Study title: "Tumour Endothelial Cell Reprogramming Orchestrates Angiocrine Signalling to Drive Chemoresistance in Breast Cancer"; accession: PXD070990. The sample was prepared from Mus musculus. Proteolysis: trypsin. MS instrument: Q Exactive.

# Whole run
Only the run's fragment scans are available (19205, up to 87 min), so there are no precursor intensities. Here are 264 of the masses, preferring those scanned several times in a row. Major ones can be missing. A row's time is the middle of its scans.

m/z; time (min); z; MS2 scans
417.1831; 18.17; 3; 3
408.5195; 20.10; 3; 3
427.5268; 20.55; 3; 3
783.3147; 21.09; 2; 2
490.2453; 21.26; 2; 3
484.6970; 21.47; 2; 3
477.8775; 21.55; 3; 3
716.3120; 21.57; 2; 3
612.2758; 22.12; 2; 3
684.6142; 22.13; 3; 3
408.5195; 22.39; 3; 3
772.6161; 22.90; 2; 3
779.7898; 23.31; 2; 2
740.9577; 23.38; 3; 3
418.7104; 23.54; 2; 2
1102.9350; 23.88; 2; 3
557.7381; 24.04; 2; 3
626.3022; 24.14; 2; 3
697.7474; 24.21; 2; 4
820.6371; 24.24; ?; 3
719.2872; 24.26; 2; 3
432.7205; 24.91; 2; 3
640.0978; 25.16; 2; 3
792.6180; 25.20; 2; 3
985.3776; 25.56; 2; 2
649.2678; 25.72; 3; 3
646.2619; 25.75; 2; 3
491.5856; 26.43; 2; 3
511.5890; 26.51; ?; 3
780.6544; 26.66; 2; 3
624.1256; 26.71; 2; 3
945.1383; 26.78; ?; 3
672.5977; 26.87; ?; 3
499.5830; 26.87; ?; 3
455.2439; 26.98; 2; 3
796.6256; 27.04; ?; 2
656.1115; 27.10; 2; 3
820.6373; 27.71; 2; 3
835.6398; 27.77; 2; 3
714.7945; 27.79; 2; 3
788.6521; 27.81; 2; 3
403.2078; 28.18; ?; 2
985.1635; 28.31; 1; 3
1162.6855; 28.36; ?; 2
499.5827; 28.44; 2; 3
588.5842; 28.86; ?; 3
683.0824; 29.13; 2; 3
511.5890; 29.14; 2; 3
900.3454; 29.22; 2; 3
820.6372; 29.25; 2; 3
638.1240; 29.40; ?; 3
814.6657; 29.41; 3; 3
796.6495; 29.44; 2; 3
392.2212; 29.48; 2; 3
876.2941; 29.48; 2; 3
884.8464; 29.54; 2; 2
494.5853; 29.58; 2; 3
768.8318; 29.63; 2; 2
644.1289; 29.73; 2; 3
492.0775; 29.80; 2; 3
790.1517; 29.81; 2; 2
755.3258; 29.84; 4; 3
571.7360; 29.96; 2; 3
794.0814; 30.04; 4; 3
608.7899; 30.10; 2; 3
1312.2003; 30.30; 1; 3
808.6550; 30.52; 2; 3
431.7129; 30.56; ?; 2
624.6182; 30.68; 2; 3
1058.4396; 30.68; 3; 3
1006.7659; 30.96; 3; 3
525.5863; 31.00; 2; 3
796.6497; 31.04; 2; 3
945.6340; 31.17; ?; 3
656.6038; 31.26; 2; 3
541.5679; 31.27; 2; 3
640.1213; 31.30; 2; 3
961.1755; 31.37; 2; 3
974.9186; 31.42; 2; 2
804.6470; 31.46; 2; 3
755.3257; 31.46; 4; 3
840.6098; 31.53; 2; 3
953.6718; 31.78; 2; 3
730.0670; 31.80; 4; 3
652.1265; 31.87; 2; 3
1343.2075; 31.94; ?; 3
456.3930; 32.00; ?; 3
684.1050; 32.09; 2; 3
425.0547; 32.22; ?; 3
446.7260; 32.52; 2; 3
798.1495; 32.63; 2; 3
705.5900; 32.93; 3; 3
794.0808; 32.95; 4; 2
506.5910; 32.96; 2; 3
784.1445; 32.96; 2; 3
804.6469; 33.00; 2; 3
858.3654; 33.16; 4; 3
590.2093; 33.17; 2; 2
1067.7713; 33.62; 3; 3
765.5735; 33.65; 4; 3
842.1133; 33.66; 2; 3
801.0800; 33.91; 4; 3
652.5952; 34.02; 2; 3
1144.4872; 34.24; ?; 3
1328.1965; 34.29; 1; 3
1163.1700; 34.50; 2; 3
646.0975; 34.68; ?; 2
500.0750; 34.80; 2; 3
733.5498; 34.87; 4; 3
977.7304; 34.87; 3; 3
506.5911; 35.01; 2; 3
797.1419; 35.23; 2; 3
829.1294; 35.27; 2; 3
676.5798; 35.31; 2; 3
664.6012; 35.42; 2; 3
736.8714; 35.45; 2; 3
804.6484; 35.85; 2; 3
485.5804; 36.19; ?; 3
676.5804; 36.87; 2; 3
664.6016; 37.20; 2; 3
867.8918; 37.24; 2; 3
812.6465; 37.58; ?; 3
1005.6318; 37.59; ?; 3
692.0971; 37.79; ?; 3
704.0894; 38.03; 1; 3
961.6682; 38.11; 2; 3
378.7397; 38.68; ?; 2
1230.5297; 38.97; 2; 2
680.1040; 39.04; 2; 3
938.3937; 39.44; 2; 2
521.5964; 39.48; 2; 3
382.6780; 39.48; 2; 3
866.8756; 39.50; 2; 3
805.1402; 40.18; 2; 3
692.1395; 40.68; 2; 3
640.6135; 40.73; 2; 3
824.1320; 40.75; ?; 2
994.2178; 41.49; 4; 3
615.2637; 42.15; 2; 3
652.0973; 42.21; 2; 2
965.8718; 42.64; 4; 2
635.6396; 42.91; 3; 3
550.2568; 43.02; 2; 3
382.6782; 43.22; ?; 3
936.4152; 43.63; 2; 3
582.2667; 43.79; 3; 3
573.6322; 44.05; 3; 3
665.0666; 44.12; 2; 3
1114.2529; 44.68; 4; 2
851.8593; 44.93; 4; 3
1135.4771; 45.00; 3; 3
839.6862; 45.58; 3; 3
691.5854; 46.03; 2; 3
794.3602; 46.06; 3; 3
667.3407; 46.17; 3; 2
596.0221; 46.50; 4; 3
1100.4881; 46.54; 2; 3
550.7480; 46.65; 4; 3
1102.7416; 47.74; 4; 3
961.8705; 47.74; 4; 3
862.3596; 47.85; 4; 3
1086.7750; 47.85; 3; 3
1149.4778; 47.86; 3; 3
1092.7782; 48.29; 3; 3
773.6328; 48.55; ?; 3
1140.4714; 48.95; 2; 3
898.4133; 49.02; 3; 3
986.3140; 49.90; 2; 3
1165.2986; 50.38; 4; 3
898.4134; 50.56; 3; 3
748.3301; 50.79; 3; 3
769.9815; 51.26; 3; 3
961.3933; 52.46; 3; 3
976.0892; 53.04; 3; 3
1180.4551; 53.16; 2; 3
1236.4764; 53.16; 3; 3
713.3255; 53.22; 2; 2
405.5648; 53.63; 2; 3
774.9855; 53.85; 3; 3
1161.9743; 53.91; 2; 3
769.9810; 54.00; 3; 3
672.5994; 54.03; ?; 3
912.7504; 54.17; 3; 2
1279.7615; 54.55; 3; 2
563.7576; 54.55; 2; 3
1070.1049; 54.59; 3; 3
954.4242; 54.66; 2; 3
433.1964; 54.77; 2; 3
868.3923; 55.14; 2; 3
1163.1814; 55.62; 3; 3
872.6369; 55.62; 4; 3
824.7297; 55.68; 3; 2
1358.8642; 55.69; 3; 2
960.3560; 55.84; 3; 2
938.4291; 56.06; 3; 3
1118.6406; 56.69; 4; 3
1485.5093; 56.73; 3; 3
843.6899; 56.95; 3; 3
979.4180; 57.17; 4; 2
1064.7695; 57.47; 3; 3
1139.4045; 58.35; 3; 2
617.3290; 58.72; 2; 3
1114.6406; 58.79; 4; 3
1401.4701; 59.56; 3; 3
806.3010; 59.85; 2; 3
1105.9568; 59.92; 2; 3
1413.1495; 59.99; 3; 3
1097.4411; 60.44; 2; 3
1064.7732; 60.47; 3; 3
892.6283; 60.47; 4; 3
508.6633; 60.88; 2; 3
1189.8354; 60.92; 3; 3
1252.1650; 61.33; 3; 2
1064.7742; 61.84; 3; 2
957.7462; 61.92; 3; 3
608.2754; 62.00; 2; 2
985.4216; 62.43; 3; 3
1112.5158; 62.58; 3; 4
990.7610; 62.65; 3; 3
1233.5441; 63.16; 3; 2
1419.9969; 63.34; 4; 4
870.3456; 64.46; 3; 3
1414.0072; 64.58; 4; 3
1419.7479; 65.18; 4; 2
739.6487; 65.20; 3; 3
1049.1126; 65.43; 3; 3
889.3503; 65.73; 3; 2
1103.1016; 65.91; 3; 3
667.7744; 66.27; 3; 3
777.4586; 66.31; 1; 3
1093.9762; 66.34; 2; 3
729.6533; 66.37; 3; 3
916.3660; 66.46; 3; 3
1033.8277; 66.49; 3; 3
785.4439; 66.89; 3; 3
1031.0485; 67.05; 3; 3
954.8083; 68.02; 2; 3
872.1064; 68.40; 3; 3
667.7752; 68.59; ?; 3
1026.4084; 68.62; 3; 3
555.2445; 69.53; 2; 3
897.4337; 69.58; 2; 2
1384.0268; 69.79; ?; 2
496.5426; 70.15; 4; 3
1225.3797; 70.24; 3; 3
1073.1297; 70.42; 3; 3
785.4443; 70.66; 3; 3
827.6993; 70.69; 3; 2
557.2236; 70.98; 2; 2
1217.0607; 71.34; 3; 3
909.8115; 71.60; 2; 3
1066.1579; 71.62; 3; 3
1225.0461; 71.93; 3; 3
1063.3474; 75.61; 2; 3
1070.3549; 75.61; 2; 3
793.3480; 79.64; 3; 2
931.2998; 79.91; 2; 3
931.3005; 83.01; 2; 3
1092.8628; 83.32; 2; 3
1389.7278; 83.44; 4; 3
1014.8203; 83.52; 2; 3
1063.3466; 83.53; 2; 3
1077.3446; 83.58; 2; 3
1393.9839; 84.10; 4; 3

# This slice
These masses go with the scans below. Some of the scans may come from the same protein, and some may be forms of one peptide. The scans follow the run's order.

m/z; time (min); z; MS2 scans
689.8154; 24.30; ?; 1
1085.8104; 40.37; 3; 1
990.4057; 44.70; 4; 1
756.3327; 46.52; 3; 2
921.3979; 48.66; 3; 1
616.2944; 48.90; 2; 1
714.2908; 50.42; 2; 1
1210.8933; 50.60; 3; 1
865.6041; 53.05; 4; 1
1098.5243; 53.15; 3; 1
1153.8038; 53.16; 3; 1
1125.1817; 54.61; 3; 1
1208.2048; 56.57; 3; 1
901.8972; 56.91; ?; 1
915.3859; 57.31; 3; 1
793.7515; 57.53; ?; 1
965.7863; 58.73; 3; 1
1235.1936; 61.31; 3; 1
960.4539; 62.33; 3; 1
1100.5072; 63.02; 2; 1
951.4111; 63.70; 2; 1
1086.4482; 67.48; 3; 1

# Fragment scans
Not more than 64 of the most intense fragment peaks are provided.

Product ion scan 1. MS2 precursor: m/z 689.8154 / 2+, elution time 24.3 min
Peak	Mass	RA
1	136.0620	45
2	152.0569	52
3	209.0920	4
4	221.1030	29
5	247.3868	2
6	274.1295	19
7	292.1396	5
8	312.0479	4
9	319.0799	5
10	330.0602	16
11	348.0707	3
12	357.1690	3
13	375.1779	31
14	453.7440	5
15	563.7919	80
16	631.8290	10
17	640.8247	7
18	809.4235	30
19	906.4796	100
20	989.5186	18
Call: GPHT[+79.9663]PPPPGAAGSR
Chance of being right: 0.90
Interpreted peaks: 906.4796 y10, 563.7919 y12-H3PO4²⁺, 375.1779 b4-H3PO4, 809.4235 y9, 274.1295 b3-H2O, 989.5186 y11-H3PO4, 640.8247 prec-H3PO4²⁺, 453.7440 y10²⁺, 292.1396 b3, 319.0799 internal HT[+79.9663]

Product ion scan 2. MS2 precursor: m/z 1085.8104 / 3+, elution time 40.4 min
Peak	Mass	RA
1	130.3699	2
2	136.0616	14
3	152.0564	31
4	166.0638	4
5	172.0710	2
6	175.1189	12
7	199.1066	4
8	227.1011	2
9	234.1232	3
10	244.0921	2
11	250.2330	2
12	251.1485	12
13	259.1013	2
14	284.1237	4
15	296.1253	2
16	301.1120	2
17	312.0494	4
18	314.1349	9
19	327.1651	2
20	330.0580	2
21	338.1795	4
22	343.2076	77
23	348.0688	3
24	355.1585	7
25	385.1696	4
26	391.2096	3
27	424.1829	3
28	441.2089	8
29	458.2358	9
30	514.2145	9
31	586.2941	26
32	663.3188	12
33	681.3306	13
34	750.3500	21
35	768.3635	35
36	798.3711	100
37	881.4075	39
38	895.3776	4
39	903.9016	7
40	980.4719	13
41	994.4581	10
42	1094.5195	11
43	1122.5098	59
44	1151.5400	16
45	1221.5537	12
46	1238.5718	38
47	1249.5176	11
Call: IHSANSASPEGAPTDAENGISGNVT[+79.9663]PDQDPAR
Chance of being right: 0.99
Interpreted peaks: 798.3711 y7, 343.2076 y3, 1122.5098 b12, 881.4075 y8-H3PO4, 1238.5718 y12-H3PO4, 768.3635 b8, 586.2941 y5, 750.3500 b8-H2O, 1151.5400 y11-H3PO4, 681.3306 b7, 980.4719 y9-H3PO4, 175.1189 y1, 251.1485 b2, 663.3188 b7-H2O, 1249.5176 y11, 1094.5195 y10-H3PO4, 994.4581 b10, 314.1349 internal SPE, 458.2358 y4, 514.2145 internal PTDAE, 441.2089 y4-NH3, 903.9016 b19²⁺, 355.1585 internal PEGA, 895.3776 b19-NH3²⁺, 385.1696 internal ASPE, 284.1237 internal PEG, 338.1795 b3, 199.1066 internal PT, 391.2096 b4-H2O, 296.1253 internal SPE-H2O, 172.0710 internal NG, 244.0921 internal EN, 327.1651 internal GAPT, 227.1011 internal PE, 259.1013 internal SGN, 301.1120 internal ENG

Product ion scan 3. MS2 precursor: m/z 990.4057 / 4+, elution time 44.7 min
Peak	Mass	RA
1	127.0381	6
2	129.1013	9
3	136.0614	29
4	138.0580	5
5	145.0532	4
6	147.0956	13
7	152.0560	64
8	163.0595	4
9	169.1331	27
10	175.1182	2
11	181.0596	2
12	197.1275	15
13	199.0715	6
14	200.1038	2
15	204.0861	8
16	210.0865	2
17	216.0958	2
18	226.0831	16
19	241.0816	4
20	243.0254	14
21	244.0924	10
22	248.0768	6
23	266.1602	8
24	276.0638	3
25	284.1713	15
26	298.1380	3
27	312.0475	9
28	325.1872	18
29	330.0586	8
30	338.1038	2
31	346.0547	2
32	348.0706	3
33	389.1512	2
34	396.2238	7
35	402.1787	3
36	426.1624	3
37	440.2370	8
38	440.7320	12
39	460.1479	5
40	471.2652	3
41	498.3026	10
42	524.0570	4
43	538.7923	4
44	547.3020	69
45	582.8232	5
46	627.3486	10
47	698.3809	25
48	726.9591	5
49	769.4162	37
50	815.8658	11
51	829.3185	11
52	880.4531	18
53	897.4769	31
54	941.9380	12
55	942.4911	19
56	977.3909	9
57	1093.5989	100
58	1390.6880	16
Call: ENPC[+57.0215]SDKT[+79.9663]PEEHGLYDGSTDEES[+79.9663]GAPVQAAETLHK
Chance of being right: 0.15
Competing matches: ENPC[+57.0215]SDKT[+79.9663]PEEHGLYDGS[+79.9663]TDEESGAPVQAAETLHK - 0.15; ENPC[+57.0215]S[+79.9663]DKTPEEHGLYDGSTDEES[+79.9663]GAPVQAAETLHK - 0.10; ENPC[+57.0215]S[+79.9663]DKT[+79.9663]PEEHGLYDGSTDEESGAPVQAAETLHK - 0.10; something unlisted - 0.50
Interpreted peaks for the leading candidate: 1093.5989 y10, 547.3020 y10²⁺, 769.4162 y7, 897.4769 y8, 169.1331 internal PV-CO, 698.3809 y6, 880.4531 y8-NH3, 325.1872 internal PVQ, 226.0831 b2-H2O, 284.1713 y2, 197.1275 internal PV, 440.7320 y8-NH3²⁺, 829.3185 b14-NH3²⁺, 244.0924 b2, 498.3026 y4, 627.3486 y5, 129.1013 y1-H2O, 440.2370 y8-H2O²⁺, 266.1602 y2-H2O, 396.2238 internal APVQ, 582.8232 y11²⁺, 460.1479 internal PC[+57.0215]SD, 538.7923 y10-NH3²⁺, 216.0958 a2, 200.1038 internal QA

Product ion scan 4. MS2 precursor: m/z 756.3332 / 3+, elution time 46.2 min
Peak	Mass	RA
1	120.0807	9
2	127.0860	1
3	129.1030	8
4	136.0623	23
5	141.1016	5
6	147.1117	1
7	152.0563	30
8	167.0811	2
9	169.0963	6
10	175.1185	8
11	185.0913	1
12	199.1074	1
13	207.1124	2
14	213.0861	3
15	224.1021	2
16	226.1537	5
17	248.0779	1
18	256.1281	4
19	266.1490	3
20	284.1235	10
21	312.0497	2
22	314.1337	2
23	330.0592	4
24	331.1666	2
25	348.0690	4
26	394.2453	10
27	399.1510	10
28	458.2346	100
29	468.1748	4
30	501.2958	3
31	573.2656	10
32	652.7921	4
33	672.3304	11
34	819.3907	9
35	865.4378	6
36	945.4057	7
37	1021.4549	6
Call: KPS[+79.9663]VPDTASPADDSFVDPGER
Chance of being right: 0.50
Competing matches: KPSVPDTAS[+79.9663]PADDSFVDPGER - 0.25; KPSVPDT[+79.9663]ASPADDSFVDPGER - 0.10
Interpreted peaks for the leading candidate: 458.2346 y4, 672.3304 y6, 399.1510 internal PADD, 394.2453 b4-H3PO4, 573.2656 y5, 284.1235 internal PAD, 120.0807 imm(F), 819.3907 y7, 175.1185 y1, 945.4057 b9-H2O, 865.4378 b9-H3PO4, 169.0963 internal PA, 1021.4549 y9, 226.1537 b2, 141.1016 internal PA-CO, 256.1281 internal ASP, 652.7921 y12²⁺, 213.0861 internal PD, 314.1337 internal PDT, 167.0811 internal SP-H2O, 185.0913 internal SP

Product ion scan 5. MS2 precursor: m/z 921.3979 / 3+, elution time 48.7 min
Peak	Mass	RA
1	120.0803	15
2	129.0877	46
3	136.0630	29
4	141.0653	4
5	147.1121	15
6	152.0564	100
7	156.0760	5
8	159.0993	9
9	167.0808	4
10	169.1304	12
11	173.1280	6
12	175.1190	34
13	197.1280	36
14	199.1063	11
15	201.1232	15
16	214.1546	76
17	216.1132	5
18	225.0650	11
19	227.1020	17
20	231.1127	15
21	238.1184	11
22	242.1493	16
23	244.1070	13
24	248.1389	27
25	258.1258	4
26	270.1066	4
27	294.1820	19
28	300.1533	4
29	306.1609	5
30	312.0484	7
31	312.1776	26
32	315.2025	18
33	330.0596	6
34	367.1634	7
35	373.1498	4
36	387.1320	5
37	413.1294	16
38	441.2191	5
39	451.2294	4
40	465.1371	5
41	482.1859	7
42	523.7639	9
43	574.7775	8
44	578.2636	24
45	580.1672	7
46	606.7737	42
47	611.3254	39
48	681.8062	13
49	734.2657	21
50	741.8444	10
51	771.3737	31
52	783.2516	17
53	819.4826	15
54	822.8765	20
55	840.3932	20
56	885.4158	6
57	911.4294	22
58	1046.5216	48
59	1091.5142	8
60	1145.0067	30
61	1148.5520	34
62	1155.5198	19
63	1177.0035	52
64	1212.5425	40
Call: QIPS[+79.9663]AEDLETDGGGVGPM[+15.9949]ANDGLEHR via the M+1 peak
Chance of being right: 0.75
Competing matches: QIPSAEDLET[+79.9663]DGGGVGPM[+15.9949]ANDGLEHR via the M+1 peak - 0.15
Interpreted peaks for the leading candidate: 214.1546 a2, 606.7737 y11²⁺, 1212.5425 y11, 611.3254 y5, 175.1190 y1, 312.1776 y2, 578.2636 y10²⁺, 911.4294 y8, 840.3932 y7, 1155.5198 y10, 242.1493 b2, 741.8444 y15²⁺, 574.7775 y11-CH4SO²⁺, 1091.5142 y10-CH4SO, 580.1672 internal PS[+79.9663]AED, 441.2191 y3, 465.1371 internal PS[+79.9663]AE, 300.1533 internal GLE

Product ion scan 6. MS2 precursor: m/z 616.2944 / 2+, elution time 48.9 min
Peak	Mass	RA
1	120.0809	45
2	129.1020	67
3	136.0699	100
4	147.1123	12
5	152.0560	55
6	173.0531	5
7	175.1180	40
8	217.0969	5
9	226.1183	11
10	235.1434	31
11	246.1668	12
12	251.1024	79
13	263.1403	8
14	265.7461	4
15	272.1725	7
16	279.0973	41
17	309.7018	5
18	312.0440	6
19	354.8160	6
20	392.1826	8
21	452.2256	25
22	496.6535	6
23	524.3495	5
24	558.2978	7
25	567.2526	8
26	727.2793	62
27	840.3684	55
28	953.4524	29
Call: not identified

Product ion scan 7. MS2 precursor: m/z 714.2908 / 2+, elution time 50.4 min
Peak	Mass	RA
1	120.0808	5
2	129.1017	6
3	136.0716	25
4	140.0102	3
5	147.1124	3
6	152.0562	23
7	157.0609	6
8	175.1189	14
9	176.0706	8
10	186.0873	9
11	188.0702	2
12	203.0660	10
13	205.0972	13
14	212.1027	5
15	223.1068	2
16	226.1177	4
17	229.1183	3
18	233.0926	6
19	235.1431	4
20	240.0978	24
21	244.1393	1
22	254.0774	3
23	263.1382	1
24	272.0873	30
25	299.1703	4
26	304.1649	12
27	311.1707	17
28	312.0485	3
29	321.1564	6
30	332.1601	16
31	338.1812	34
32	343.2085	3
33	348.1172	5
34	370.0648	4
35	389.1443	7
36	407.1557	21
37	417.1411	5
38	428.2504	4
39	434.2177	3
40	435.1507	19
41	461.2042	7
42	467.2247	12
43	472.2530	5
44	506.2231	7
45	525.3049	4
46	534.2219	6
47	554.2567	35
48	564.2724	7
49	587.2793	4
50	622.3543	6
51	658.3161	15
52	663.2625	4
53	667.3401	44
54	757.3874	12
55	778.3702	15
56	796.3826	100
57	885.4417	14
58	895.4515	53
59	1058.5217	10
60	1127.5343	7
Call: SDS[+79.9663]YVELSEYR
Chance of being right: 0.99
Interpreted peaks: 796.3826 y6, 895.4515 y7, 667.3401 y5, 554.2567 y4, 338.1812 y2, 272.0873 b3-H3PO4, 435.1507 b4-H3PO4, 778.3702 y6-H2O, 175.1189 y1, 467.2247 y3, 203.0660 b2, 1058.5217 y8, 1127.5343 y9-H3PO4, 564.2724 y9-H3PO4²⁺, 534.2219 b5-H3PO4, 321.1564 y2-NH3, 663.2625 b6-H3PO4, 370.0648 b3, 235.1431 internal YV-CO, 229.1183 internal VE, 263.1382 internal YV

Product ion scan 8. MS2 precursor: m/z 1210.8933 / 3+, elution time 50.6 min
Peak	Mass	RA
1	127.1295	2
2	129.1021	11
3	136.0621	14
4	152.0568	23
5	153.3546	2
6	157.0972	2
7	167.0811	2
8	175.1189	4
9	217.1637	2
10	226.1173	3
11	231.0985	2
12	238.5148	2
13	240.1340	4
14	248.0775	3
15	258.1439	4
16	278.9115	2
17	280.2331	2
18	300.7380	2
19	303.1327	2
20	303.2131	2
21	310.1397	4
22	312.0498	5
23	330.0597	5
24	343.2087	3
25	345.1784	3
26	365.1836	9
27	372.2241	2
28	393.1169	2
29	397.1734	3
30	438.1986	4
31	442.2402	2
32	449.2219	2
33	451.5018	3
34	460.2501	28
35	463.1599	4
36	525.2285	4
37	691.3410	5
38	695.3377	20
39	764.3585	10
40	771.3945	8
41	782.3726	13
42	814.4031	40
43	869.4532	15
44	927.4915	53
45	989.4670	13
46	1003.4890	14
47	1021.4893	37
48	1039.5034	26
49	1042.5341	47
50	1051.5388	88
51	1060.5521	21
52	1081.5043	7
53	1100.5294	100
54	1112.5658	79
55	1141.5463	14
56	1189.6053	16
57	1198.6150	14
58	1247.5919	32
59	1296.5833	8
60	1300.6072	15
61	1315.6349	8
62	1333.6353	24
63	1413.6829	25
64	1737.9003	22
Call: EKSPPDQSAVPNT[+79.9663]PPST[+79.9663]PVKLEEDLPQEPTSR
Chance of being right: 0.65
Competing matches: EKSPPDQSAVPNT[+79.9663]PPS[+79.9663]TPVKLEEDLPQEPTSR - 0.25
Interpreted peaks for the leading candidate: 1100.5294 y19²⁺, 1051.5388 y19-H3PO4²⁺, 927.4915 y8, 814.4031 y7, 1021.4893 b10-H2O, 1247.5919 y22-H3PO4²⁺, 460.2501 y4, 1039.5034 b10, 1413.6829 y12, 1333.6353 b13-H3PO4, 1737.9003 y15, 869.4532 y15²⁺, 1300.6072 y11, 1003.4890 y17²⁺, 782.3726 b7, 764.3585 b7-H2O, 771.3945 y13²⁺, 1296.5833 y22²⁺, 310.1397 internal PPD, 258.1439 b2, 175.1189 y1, 438.1986 internal PPDQ, 463.1599 internal T[+79.9663]PPS, 525.2285 internal PPDQS, 240.1340 b2-H2O, 345.1784 b3, 226.1173 internal PQ, 397.1734 internal SPPD, 442.2402 y4-H2O, 393.1169 internal PNT[+79.9663]

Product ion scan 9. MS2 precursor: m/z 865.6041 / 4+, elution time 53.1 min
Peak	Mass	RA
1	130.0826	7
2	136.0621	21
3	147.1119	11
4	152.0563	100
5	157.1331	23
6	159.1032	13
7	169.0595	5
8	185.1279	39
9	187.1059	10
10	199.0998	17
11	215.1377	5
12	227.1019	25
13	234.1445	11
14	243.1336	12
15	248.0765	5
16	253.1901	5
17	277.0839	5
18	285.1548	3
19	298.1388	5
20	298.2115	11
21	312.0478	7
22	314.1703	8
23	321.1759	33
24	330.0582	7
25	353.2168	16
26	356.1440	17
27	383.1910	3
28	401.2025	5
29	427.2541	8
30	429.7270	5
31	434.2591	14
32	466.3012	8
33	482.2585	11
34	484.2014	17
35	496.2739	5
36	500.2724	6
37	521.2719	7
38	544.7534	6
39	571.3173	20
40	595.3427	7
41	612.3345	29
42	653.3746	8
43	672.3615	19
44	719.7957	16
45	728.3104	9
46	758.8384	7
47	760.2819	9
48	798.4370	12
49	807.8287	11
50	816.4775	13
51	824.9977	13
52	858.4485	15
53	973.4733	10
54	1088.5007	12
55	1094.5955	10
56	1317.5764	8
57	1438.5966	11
Call: IALESVGQPEEQM[+15.9949]ESGNC[+57.0215]S[+79.9663]GGDDDWTHLSSK
Chance of being right: 0.45
Competing matches: IALESVGQPEEQM[+15.9949]ES[+79.9663]GNC[+57.0215]SGGDDDWTHLSSK - 0.40; something unlisted - 0.15
Interpreted peaks for the leading candidate: 185.1279 b2, 321.1759 y3, 157.1331 a2, 571.3173 y5, 672.3615 y6, 356.1440 internal PEE, 484.2014 internal QPEE, 858.4485 y7, 434.2591 y4, 798.4370 b8, 1088.5007 y9, 234.1445 y2, 298.2115 b3, 147.1119 y1, 973.4733 y8, 760.2819 internal PEEQM[+15.9949]E, 314.1703 internal ALE, 427.2541 b4, 1317.5764 y12, 595.3427 b6-H2O, 544.7534 y9²⁺, 401.2025 internal ALES, 496.2739 b5-H2O, 429.7270 y7²⁺, 285.1548 internal VGQ

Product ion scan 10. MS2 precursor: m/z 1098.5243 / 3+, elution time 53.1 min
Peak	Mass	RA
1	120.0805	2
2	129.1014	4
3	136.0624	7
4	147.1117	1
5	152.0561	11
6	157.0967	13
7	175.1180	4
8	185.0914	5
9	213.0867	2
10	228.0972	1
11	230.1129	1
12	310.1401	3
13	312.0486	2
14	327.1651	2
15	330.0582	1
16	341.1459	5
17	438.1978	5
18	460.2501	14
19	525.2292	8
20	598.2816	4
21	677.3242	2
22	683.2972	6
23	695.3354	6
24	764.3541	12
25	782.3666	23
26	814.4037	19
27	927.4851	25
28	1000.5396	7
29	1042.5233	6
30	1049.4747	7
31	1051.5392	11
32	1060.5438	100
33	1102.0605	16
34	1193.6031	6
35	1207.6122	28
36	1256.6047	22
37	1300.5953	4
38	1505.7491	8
Call: SPPDQSAVPNT[+79.9663]PPSTPVKLEEDLPQEPTSR
Chance of being right: 0.70
Competing matches: SPPDQSAVPNTPPST[+79.9663]PVKLEEDLPQEPTSR - 0.10; SPPDQSAVPNTPPS[+79.9663]TPVKLEEDLPQEPTSR - 0.05
Interpreted peaks for the leading candidate: 1060.5438 y19²⁺, 1207.6122 y22-H3PO4²⁺, 927.4851 y8, 782.3666 b8, 1256.6047 y22²⁺, 814.4037 y7, 1102.0605 y20-H3PO4²⁺, 460.2501 y4, 157.0967 a2, 764.3541 b8-H2O, 1051.5392 y19-H2O²⁺, 525.2292 b5, 683.2972 b7, 185.0914 b2, 438.1978 internal PPDQ, 341.1459 internal PDQ, 598.2816 internal PDQSAV, 1300.5953 y11, 175.1180 y1, 310.1401 internal PPD, 213.0867 internal PD

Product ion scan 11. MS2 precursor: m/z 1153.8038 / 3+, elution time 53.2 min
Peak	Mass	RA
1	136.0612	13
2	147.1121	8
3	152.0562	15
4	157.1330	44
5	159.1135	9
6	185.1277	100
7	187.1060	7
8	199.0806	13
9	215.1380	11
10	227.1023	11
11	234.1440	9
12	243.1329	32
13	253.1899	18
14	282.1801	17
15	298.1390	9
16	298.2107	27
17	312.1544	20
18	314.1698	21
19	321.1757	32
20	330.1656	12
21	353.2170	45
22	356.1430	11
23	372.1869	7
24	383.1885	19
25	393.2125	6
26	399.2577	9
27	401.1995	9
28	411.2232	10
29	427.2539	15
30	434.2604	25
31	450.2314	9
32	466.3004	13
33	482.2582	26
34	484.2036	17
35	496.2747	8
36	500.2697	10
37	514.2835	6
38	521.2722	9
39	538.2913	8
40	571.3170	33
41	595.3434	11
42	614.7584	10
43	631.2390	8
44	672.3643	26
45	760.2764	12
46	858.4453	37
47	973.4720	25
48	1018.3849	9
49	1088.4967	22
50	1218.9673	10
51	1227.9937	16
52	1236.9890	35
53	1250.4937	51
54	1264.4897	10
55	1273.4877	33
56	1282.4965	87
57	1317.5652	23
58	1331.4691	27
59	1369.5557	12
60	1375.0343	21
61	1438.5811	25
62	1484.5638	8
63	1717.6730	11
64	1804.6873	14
Call: IALESVGQPEEQM[+15.9949]ESGNC[+57.0215]S[+79.9663]GGDDDWTHLSSK
Chance of being right: 0.95
Interpreted peaks: 185.1277 b2, 1282.4965 y23-H3PO4²⁺, 157.1330 a2, 858.4453 y7, 571.3170 y5, 243.1329 internal LE, 321.1757 y3, 298.2107 b3, 672.3643 y6, 434.2604 y4, 973.4720 y8, 1317.5652 y12, 1088.4967 y9, 314.1698 internal ALE, 1375.0343 y25-H3PO4²⁺, 312.1544 internal LES-H2O, 484.2036 internal QPEE, 427.2539 b4, 330.1656 internal LES, 760.2764 internal PEEQM[+15.9949]E, 595.3434 b6-H2O, 356.1430 internal PEE, 1717.6730 y16-H3PO4, 215.1380 internal LE-CO, 227.1023 internal PE, 401.1995 internal ALES, 159.1135 internal SV-CO, 234.1440 y2, 399.2577 a4, 147.1121 y1, 496.2747 b5-H2O, 631.2390 internal PEEQM[+15.9949], 1484.5638 y13, 187.1060 internal SV, 372.1869 internal SVGQ, 514.2835 b5

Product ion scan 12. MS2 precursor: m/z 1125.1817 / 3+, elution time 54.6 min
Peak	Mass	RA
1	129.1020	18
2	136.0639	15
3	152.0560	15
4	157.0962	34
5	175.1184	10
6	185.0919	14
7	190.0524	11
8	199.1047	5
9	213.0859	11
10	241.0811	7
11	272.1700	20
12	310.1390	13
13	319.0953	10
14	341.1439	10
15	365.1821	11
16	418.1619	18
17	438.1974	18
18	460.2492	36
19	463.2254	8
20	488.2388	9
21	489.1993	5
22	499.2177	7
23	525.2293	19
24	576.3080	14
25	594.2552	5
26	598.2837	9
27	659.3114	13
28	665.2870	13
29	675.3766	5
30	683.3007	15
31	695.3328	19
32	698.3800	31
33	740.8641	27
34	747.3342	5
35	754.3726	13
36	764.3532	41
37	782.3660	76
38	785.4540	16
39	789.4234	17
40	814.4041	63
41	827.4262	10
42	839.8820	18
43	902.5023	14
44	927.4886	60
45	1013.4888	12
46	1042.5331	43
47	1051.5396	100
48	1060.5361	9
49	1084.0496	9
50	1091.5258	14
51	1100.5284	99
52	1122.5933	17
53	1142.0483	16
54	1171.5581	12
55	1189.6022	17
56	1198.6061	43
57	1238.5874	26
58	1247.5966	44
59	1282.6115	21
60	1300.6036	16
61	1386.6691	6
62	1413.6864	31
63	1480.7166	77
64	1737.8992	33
Call: SPPDQSAVPNT[+79.9663]PPST[+79.9663]PVKLEEDLPQEPTSR
Chance of being right: 0.65
Competing matches: SPPDQSAVPNT[+79.9663]PPS[+79.9663]TPVKLEEDLPQEPTSR - 0.35
Interpreted peaks for the leading candidate: 1051.5396 y19-H3PO4²⁺, 1100.5284 y19²⁺, 782.3660 b8, 814.4041 y7, 927.4886 y8, 1247.5966 y22-H3PO4²⁺, 764.3532 b8-H2O, 460.2492 y4, 157.0962 a2, 1737.8992 y15, 1413.6864 y12, 525.2293 b5, 438.1974 internal PPDQ, 1142.0483 y20-H3PO4²⁺, 1300.6036 y11, 683.3007 b7, 185.0919 b2, 1091.5258 y19-H2O²⁺, 310.1390 internal PPD, 754.3726 a8, 665.2870 b7-H2O, 1171.5581 y10, 213.0859 internal PD, 175.1184 y1, 341.1439 internal PDQ, 598.2837 internal PDQSAV, 499.2177 internal PDQSA, 594.2552 b6-H2O

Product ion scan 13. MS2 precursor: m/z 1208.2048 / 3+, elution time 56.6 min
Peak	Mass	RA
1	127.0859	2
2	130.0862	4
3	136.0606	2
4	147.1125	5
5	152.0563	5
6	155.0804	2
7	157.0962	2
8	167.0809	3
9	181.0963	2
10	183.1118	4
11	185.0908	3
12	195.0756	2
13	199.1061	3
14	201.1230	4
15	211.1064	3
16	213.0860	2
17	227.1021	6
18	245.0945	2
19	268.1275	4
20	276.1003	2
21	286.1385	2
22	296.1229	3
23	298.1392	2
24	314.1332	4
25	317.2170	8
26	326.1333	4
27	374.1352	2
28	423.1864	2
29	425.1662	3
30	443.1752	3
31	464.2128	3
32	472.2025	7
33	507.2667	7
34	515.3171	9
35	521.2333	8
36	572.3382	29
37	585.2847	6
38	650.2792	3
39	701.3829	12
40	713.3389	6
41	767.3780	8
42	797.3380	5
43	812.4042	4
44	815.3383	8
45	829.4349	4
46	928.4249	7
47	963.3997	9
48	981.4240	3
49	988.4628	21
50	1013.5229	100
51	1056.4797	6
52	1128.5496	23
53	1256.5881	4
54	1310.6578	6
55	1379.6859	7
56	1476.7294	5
Call: EVDPSTGELQSLQM[+15.9949]PESEGPSS[+79.9663]LDPSQEGPTGLK
Chance of being right: 0.70
Competing matches: EVDPSTGELQSLQM[+15.9949]PESEGPS[+79.9663]SLDPSQEGPTGLK - 0.10; EVDPSTGELQSLQM[+15.9949]PES[+79.9663]EGPSSLDPSQEGPTGLK - 0.05
Interpreted peaks for the leading candidate: 1013.5229 y10, 572.3382 y6, 1128.5496 y11, 701.3829 y7, 515.3171 y5, 815.3383 b8, 317.2170 y3, 472.2025 internal PSTGE, 928.4249 b9, 507.2667 y10²⁺, 227.1021 internal PE, 585.2847 internal PSTGEL, 1310.6578 y13-H3PO4, 1056.4797 b10, 147.1125 y1, 326.1333 b3-H2O, 314.1332 internal PES, 130.0862 y1-NH3, 829.4349 y8, 812.4042 y8-NH3, 268.1275 internal PST-H2O, 201.1230 a2, 1256.5881 b12, 211.1064 b2-H2O, 185.0908 internal PS, 443.1752 internal PESE, 167.0809 internal PS-H2O, 199.1061 internal PT, 296.1229 internal PES-H2O, 286.1385 internal PST, 157.0962 internal PS-CO, 276.1003 internal QM[+15.9949], 423.1864 b4-H2O, 181.0963 internal PT-H2O, 374.1352 internal M[+15.9949]PE, 127.0859 internal GP-CO, 213.0860 internal DP, 245.0945 internal M[+15.9949]P, 155.0804 internal GP

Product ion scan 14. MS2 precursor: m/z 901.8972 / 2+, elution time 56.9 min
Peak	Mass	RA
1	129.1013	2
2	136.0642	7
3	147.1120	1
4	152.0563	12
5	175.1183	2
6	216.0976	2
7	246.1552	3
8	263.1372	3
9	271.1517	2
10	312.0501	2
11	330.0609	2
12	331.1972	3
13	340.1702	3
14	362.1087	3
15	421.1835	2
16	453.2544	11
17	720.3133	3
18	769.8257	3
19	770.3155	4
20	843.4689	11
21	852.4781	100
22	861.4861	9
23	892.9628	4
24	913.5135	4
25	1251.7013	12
Call: KKPGMPNVS[+79.9663]NDLS[+79.9663]QK
Chance of being right: 0.45
Competing matches: something unlisted - 0.55
Interpreted peaks: 852.4781 b8, 129.1013 y1-H2O, 147.1120 y1

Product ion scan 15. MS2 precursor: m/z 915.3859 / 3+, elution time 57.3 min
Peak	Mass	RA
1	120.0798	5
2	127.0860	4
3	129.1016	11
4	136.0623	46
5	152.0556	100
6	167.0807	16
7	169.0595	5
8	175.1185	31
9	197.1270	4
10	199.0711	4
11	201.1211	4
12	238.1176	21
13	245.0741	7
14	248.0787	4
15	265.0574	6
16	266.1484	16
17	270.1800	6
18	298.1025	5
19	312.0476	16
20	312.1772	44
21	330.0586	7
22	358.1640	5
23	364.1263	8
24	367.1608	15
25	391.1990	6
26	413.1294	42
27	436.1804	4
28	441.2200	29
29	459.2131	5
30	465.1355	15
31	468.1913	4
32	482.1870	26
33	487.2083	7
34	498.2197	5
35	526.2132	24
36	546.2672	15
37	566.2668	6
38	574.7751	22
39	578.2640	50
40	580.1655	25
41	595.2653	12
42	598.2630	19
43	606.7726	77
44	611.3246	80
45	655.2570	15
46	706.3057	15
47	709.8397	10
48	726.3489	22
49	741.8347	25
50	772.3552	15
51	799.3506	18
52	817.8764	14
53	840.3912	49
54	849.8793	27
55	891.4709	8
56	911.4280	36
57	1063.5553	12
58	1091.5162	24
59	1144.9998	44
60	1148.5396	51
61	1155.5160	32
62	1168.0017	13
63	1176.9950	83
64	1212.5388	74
Call: [-17.0265]-QIPS[+79.9663]AEDLETDGGGVGPM[+15.9949]ANDGLEHR
Chance of being right: 0.98
Interpreted peaks: 611.3246 y5, 606.7726 y11²⁺, 1212.5388 y11, 1148.5396 y11-CH4SO, 578.2640 y10²⁺, 840.3912 y7, 312.1772 y2, 911.4280 y8, 1155.5160 y10, 175.1185 y1, 441.2200 y3, 849.8793 y17²⁺, 741.8347 y15²⁺, 580.1655 internal PS[+79.9663]AED, 1091.5162 y10-CH4SO, 574.7751 y11-CH4SO²⁺, 726.3489 y6, 598.2630 y11-NH3²⁺, 799.3506 y16²⁺, 465.1355 internal PS[+79.9663]AE, 706.3057 b7-H3PO4, 546.2672 y10-CH4SO²⁺, 817.8764 y17-CH4SO²⁺, 709.8397 y15-CH4SO²⁺, 245.0741 internal ED, 265.0574 internal PS[+79.9663], 391.1990 b4-H3PO4, 197.1270 a2

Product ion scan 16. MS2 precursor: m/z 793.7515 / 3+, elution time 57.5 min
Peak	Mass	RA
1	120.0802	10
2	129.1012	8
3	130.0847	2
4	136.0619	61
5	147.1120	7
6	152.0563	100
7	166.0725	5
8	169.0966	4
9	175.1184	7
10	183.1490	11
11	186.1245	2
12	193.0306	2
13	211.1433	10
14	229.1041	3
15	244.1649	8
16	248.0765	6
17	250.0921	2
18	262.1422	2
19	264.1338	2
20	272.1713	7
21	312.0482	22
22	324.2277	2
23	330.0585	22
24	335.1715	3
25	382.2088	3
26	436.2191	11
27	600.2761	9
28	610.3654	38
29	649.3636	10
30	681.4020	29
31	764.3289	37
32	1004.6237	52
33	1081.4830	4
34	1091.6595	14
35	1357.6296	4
Call: TRS[+79.9663]EPLPPSATASPLLAPLQPR
Chance of being right: 0.65
Competing matches: T[+79.9663]RSEPLPPSATASPLLAPLQPR - 0.25
Interpreted peaks for the leading candidate: 1004.6237 y9, 610.3654 y5, 764.3289 b6, 681.4020 y6, 1091.6595 y10, 600.2761 b11-H2O²⁺, 175.1184 y1, 272.1713 y2, 382.2088 b7-H3PO4²⁺, 324.2277 internal PLL

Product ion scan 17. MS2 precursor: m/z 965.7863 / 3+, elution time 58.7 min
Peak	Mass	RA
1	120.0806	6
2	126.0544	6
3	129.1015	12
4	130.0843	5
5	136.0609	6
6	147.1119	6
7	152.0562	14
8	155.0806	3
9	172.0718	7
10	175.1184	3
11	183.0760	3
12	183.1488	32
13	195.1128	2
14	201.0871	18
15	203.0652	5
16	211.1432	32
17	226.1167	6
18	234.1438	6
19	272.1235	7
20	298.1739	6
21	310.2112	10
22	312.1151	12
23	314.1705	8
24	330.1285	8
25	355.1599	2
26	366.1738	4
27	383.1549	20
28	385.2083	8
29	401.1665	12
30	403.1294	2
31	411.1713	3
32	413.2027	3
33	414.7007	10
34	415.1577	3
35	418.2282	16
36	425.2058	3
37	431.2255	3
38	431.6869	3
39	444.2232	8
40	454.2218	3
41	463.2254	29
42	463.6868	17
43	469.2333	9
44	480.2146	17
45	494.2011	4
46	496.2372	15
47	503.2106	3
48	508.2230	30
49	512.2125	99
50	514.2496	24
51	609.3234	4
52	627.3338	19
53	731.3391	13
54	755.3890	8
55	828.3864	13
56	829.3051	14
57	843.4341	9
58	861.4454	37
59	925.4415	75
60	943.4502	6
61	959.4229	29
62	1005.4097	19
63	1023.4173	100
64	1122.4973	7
Call: EAEALLQSM[+15.9949]GLTTDSPIVPPPM[+15.9949]S[+79.9663]PSSK
Chance of being right: 0.85
Competing matches: EAEALLQSMGLTTDSP[+15.9949]IVPPPM[+15.9949]S[+79.9663]PSSK - 0.10
Interpreted peaks for the leading candidate: 1023.4173 y9, 512.2125 y9²⁺, 925.4415 y17²⁺, 183.1488 internal PI-CO, 211.1432 internal PI, 463.2254 y9-H3PO4²⁺, 959.4229 y9-CH4SO, 514.2496 b5, 383.1549 b4-H2O, 1005.4097 y9-H2O, 627.3338 b6, 201.0871 b2, 463.6868 y8²⁺, 480.2146 y9-CH4SO²⁺, 418.2282 y4, 496.2372 b5-H2O, 829.3051 y7, 828.3864 y8-H3PO4, 731.3391 y7-H3PO4, 401.1665 b4, 129.1015 y1-H2O, 312.1151 b3-H2O, 310.2112 internal PIV, 414.7007 y8-H3PO4²⁺, 755.3890 b7, 330.1285 b3, 385.2083 internal AEAL, 314.1705 internal EAL, 1122.4973 y10, 272.1235 internal AEA, 298.1739 internal SPI, 147.1119 y1, 234.1438 y2, 203.0652 internal DS, 130.0843 y1-NH3, 609.3234 b6-H2O, 366.1738 y7-H3PO4²⁺, 503.2106 y9-H2O²⁺, 415.1577 y7²⁺, 183.0760 b2-H2O, 431.6869 y8-CH4SO²⁺, 413.2027 internal DSPI, 195.1128 internal PP

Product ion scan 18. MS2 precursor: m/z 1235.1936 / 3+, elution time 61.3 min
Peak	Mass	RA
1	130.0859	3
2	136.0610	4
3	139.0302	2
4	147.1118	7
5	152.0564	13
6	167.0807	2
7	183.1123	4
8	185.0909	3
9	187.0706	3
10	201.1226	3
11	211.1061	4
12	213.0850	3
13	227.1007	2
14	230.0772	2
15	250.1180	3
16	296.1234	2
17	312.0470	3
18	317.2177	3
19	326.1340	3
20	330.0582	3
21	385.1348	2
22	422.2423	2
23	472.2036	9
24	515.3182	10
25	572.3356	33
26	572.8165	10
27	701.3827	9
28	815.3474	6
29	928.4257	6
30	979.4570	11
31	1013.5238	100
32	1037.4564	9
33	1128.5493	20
Call: EVDPSTGELQSLQM[+15.9949]PES[+79.9663]EGPS[+79.9663]SLDPSQEGPTGLK via the M+1 peak
Chance of being right: 0.25
Competing matches: EVDPSTGELQSLQM[+15.9949]PES[+79.9663]EGPSS[+79.9663]LDPSQEGPTGLK via the M+1 peak - 0.25; EVDPSTGELQSLQM[+15.9949]PESEGPS[+79.9663]S[+79.9663]LDPSQEGPTGLK via the M+1 peak - 0.20; EVDPSTGELQS[+79.9663]LQM[+15.9949]PESEGPS[+79.9663]SLDPSQEGPTGLK via the M+1 peak - 0.10; something unlisted - 0.20
Interpreted peaks for the leading candidate: 1013.5238 y10, 572.3356 y6, 1128.5493 y11, 515.3182 y5, 472.2036 internal PSTGE, 1037.4564 y20-H3PO4²⁺, 701.3827 y7, 147.1118 y1, 928.4257 b9, 815.3474 b8, 211.1061 b2-H2O, 201.1226 a2, 317.2177 y3, 326.1340 b3-H2O, 130.0859 y1-NH3, 185.0909 internal PS, 213.0850 internal DP, 187.0706 internal GE, 167.0807 internal PS-H2O, 227.1007 internal PE

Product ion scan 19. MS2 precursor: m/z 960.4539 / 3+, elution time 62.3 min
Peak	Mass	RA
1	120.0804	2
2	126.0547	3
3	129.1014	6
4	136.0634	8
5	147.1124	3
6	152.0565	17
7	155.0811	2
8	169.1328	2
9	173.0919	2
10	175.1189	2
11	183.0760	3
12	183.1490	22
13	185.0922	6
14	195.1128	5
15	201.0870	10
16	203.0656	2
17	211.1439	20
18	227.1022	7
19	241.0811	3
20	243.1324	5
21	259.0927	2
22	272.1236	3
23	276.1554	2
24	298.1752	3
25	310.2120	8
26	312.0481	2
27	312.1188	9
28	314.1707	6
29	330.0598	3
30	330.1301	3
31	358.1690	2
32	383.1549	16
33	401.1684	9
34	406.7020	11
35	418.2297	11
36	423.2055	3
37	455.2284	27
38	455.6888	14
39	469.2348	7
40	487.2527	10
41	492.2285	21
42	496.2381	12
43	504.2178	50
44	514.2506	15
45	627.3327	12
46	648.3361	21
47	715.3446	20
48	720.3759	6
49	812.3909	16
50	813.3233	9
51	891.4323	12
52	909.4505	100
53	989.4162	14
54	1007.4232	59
Against scan 17, the neutral mass is about 16.00 Da lighter. Shared peaks include that scan's b2, b3, b4, b5, b6, y1 and y4. Moved by the same mass, divided by the ion's charge: scan 17's y7 to 813.3233, y8²⁺ to 455.6888, y9 to 1007.4232, y9²⁺ to 504.2178.
Call: EAEALLQSM[+15.9949]GLTTDSPIVPPPMS[+79.9663]PSSK
Chance of being right: 0.90
Interpreted peaks: 909.4505 y9-H3PO4, 1007.4232 y9, 504.2178 y9²⁺, 455.2284 y9-H3PO4²⁺, 183.1490 internal PI-CO, 715.3446 y7-H3PO4, 211.1439 internal PI, 812.3909 y8-H3PO4, 383.1549 b4-H2O, 514.2506 b5, 455.6888 y8²⁺, 989.4162 y9-H2O, 627.3327 b6, 496.2381 b5-H2O, 406.7020 y8-H3PO4²⁺, 418.2297 y4, 487.2527 y5-H3PO4, 201.0870 b2, 813.3233 y7, 312.1188 b3-H2O, 401.1684 b4, 310.2120 internal PIV, 185.0922 internal SP, 129.1014 y1-H2O, 314.1707 internal EAL, 195.1128 internal PP, 423.2055 internal PPPM, 330.1301 b3, 272.1236 internal AEA, 298.1752 internal SPI, 183.0760 b2-H2O, 147.1124 y1, 358.1690 y7-H3PO4²⁺, 203.0656 internal DS, 173.0919 a2

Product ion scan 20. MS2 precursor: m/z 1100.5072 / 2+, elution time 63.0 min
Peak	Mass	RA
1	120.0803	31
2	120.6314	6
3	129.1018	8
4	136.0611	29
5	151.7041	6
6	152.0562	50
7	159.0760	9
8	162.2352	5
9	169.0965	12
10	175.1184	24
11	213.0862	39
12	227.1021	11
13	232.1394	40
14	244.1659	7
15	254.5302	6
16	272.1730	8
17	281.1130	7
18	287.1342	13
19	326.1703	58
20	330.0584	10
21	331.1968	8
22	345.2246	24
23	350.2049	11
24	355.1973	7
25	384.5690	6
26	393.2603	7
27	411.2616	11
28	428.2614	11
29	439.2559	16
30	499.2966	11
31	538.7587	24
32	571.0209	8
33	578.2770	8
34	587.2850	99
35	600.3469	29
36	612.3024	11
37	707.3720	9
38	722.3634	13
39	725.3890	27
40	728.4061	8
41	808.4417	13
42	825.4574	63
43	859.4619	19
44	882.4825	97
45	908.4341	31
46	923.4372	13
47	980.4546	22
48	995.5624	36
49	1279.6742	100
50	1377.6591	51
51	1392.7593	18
Call: TGQPDLLGS[+79.9663]GTLGPGATAT[+79.9663]LGR
Chance of being right: 0.80
Competing matches: TGQPDLLGSGT[+79.9663]LGPGATAT[+79.9663]LGR - 0.10; TGQPDLLGS[+79.9663]GTLGPGAT[+79.9663]ATLGR - 0.10
Interpreted peaks for the leading candidate: 882.4825 y10-H3PO4, 825.4574 y9-H3PO4, 326.1703 internal PDL, 1377.6591 y15-H3PO4, 232.1394 y2, 213.0862 internal PD, 995.5624 y11-H3PO4, 908.4341 b10-H3PO4, 600.3469 y6-H3PO4, 725.3890 b7, 538.7587 y11-NH3²⁺, 175.1184 y1, 345.2246 y3, 980.4546 y10, 439.2559 internal PDLL, 923.4372 y9, 287.1342 b3, 612.3024 b6, 428.2614 y4-H3PO4, 499.2966 y5-H3PO4, 159.0760 b2, 707.3720 b7-H2O, 728.4061 y8-H3PO4

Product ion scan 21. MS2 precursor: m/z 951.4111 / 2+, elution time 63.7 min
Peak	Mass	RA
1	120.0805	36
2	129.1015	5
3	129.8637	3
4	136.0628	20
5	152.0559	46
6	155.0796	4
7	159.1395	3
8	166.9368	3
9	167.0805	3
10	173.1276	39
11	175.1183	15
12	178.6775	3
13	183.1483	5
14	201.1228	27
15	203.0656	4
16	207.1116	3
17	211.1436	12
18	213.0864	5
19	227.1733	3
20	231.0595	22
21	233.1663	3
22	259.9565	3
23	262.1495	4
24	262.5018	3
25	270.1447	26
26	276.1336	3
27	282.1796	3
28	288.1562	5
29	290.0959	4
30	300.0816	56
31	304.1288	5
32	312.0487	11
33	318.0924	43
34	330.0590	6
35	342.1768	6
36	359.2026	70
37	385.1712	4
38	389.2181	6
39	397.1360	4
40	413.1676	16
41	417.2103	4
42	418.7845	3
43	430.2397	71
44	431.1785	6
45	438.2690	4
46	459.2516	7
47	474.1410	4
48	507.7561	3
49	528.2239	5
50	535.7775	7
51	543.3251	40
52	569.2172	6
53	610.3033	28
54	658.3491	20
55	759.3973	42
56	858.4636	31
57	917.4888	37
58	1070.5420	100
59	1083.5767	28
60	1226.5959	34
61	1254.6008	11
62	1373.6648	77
Call: DDSIFSS[+79.9663]PDVTDIAPSR
Chance of being right: 0.50
Competing matches: DDSIFS[+79.9663]SPDVTDIAPSR - 0.45
Interpreted peaks for the leading candidate: 1070.5420 y10, 1373.6648 y13-H3PO4, 430.2397 y4, 359.2026 y3, 300.0816 b3-H2O, 318.0924 b3, 759.3973 y7, 543.3251 y5, 173.1276 internal SI-CO, 120.0805 imm(F), 1226.5959 y12-H3PO4, 858.4636 y8, 201.1228 internal SI, 231.0595 b2, 658.3491 y6, 413.1676 b4-H2O, 175.1183 y1, 535.7775 y10²⁺, 342.1768 y3-NH3, 431.1785 b4, 213.0864 internal PD, 203.0656 a2, 290.0959 a3, 262.1495 y2, 282.1796 internal IAP

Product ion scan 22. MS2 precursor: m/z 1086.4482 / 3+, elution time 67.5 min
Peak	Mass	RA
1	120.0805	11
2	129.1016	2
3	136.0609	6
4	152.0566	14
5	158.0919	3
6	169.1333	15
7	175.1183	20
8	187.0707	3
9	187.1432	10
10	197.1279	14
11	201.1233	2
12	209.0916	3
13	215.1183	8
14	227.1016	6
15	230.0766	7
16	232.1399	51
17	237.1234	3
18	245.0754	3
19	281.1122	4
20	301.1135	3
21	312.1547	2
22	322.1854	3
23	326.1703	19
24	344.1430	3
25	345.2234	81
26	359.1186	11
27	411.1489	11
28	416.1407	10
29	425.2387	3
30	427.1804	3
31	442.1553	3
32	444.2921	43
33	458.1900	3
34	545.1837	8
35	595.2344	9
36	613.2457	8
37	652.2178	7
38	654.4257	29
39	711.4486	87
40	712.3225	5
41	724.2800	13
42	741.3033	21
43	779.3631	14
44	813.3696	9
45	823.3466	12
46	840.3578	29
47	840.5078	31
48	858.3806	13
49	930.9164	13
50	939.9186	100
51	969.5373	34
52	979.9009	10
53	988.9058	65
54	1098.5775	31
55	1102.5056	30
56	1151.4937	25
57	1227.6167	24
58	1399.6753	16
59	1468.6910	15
Call: TIGENDEVPVEPES[+79.9663]DS[+79.9663]GDEEEEGPIVLGR
Chance of being right: 0.99
Interpreted peaks: 711.4486 y7, 345.2234 y3, 988.9058 y18-H3PO4²⁺, 232.1399 y2, 444.2921 y4, 969.5373 y9, 1098.5775 y10, 654.4257 y6, 1151.4937 y21-H3PO4²⁺, 1227.6167 y11, 741.3033 b7-H2O, 175.1183 y1, 326.1703 internal EVP, 1399.6753 y13, 1468.6910 y14-H3PO4, 197.1279 b2-H2O, 858.3806 b8, 359.1186 internal END, 187.1432 a2, 416.1407 internal GEND, 613.2457 b6-NH3, 230.0766 internal ND, 227.1016 internal EP, 458.1900 internal NDEV, 344.1430 internal DEV, 301.1135 internal GEN, 425.2387 internal EVPV, 158.0919 y1-NH3, 187.0707 internal GE, 245.0754 internal DE, 209.0916 internal EP-H2O

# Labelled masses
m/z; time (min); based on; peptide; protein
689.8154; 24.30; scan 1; GPHT[+79.9663]PPPPGAAGSR; Fam114a1
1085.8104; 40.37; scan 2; IHSANSASPEGAPTDAENGISGNVT[+79.9663]PDQDPAR; Fam114a1
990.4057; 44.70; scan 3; ENPC[+57.0215]SDKT[+79.9663]PEEHGLYDGSTDEES[+79.9663]GAPVQAAETLHK (only a guess); Xrcc4, if the peptide is right
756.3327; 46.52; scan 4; KPS[+79.9663]VPDTASPADDSFVDPGER (site uncertain); Nck1
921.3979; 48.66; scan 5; QIPS[+79.9663]AEDLETDGGGVGPM[+15.9949]ANDGLEHR via the M+1 peak (site uncertain); Hdac7
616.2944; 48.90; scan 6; unassigned; -
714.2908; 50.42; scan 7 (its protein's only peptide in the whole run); SDS[+79.9663]YVELSEYR; Ncbp2 (rests on one peptide)
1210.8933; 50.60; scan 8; EKSPPDQSAVPNT[+79.9663]PPST[+79.9663]PVKLEEDLPQEPTSR (site uncertain); Add1
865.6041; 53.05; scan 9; IALESVGQPEEQM[+15.9949]ESGNC[+57.0215]S[+79.9663]GGDDDWTHLSSK (site uncertain); Sqstm1
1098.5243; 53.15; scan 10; SPPDQSAVPNT[+79.9663]PPSTPVKLEEDLPQEPTSR (site uncertain); Add1
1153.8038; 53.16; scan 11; IALESVGQPEEQM[+15.9949]ESGNC[+57.0215]S[+79.9663]GGDDDWTHLSSK; Sqstm1
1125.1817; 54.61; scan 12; SPPDQSAVPNT[+79.9663]PPST[+79.9663]PVKLEEDLPQEPTSR (site uncertain); Add1
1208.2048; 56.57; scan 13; EVDPSTGELQSLQM[+15.9949]PESEGPSS[+79.9663]LDPSQEGPTGLK (site uncertain); Sqstm1
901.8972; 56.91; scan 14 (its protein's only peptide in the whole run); KKPGMPNVS[+79.9663]NDLS[+79.9663]QK (only a guess); Ep300, if the peptide is right (rests on one peptide)
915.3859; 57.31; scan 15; [-17.0265]-QIPS[+79.9663]AEDLETDGGGVGPM[+15.9949]ANDGLEHR; Hdac7
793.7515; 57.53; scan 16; TRS[+79.9663]EPLPPSATASPLLAPLQPR (site uncertain); Hdac7
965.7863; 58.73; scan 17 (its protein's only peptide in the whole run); EAEALLQSM[+15.9949]GLTTDSPIVPPPM[+15.9949]S[+79.9663]PSSK (site uncertain); Dync1i2 (rests on one peptide)
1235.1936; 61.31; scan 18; EVDPSTGELQSLQM[+15.9949]PES[+79.9663]EGPS[+79.9663]SLDPSQEGPTGLK via the M+1 peak (only a guess); Sqstm1, if the peptide is right
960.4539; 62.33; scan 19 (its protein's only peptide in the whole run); EAEALLQSM[+15.9949]GLTTDSPIVPPPMS[+79.9663]PSSK; Dync1i2 (rests on one peptide)
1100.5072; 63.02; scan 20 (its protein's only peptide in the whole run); TGQPDLLGS[+79.9663]GTLGPGATAT[+79.9663]LGR (site uncertain); Eva1b (rests on one peptide)
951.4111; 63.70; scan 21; DDSIFSS[+79.9663]PDVTDIAPSR (site uncertain); Xrcc4
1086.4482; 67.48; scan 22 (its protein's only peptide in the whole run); TIGENDEVPVEPES[+79.9663]DS[+79.9663]GDEEEEGPIVLGR; Ddx27 (rests on one peptide)

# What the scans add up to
- Scans 1 and 2: 2 peptides of Protein Noxp20 (Fam114a1, Q9D281). These scans cover residues 162-207 of its 569 residues.
- Scans 5, 15 and 16: 2 peptides of Histone deacetylase 7 (Hdac7, Q8C2B3). These scans cover residues 342-363 and 395-420 of its 938 residues.
- Scans 8, 10 and 12: 2 peptides of Alpha-adducin (Add1, Q9QYC0). These scans cover residues 598-629 of its 735 residues.
- Scans 9, 11 and 13: 2 peptides of Sequestosome-1 (Sqstm1, Q64337). These scans cover residues 316-380 of its 442 residues. Scan 18 may belong here too.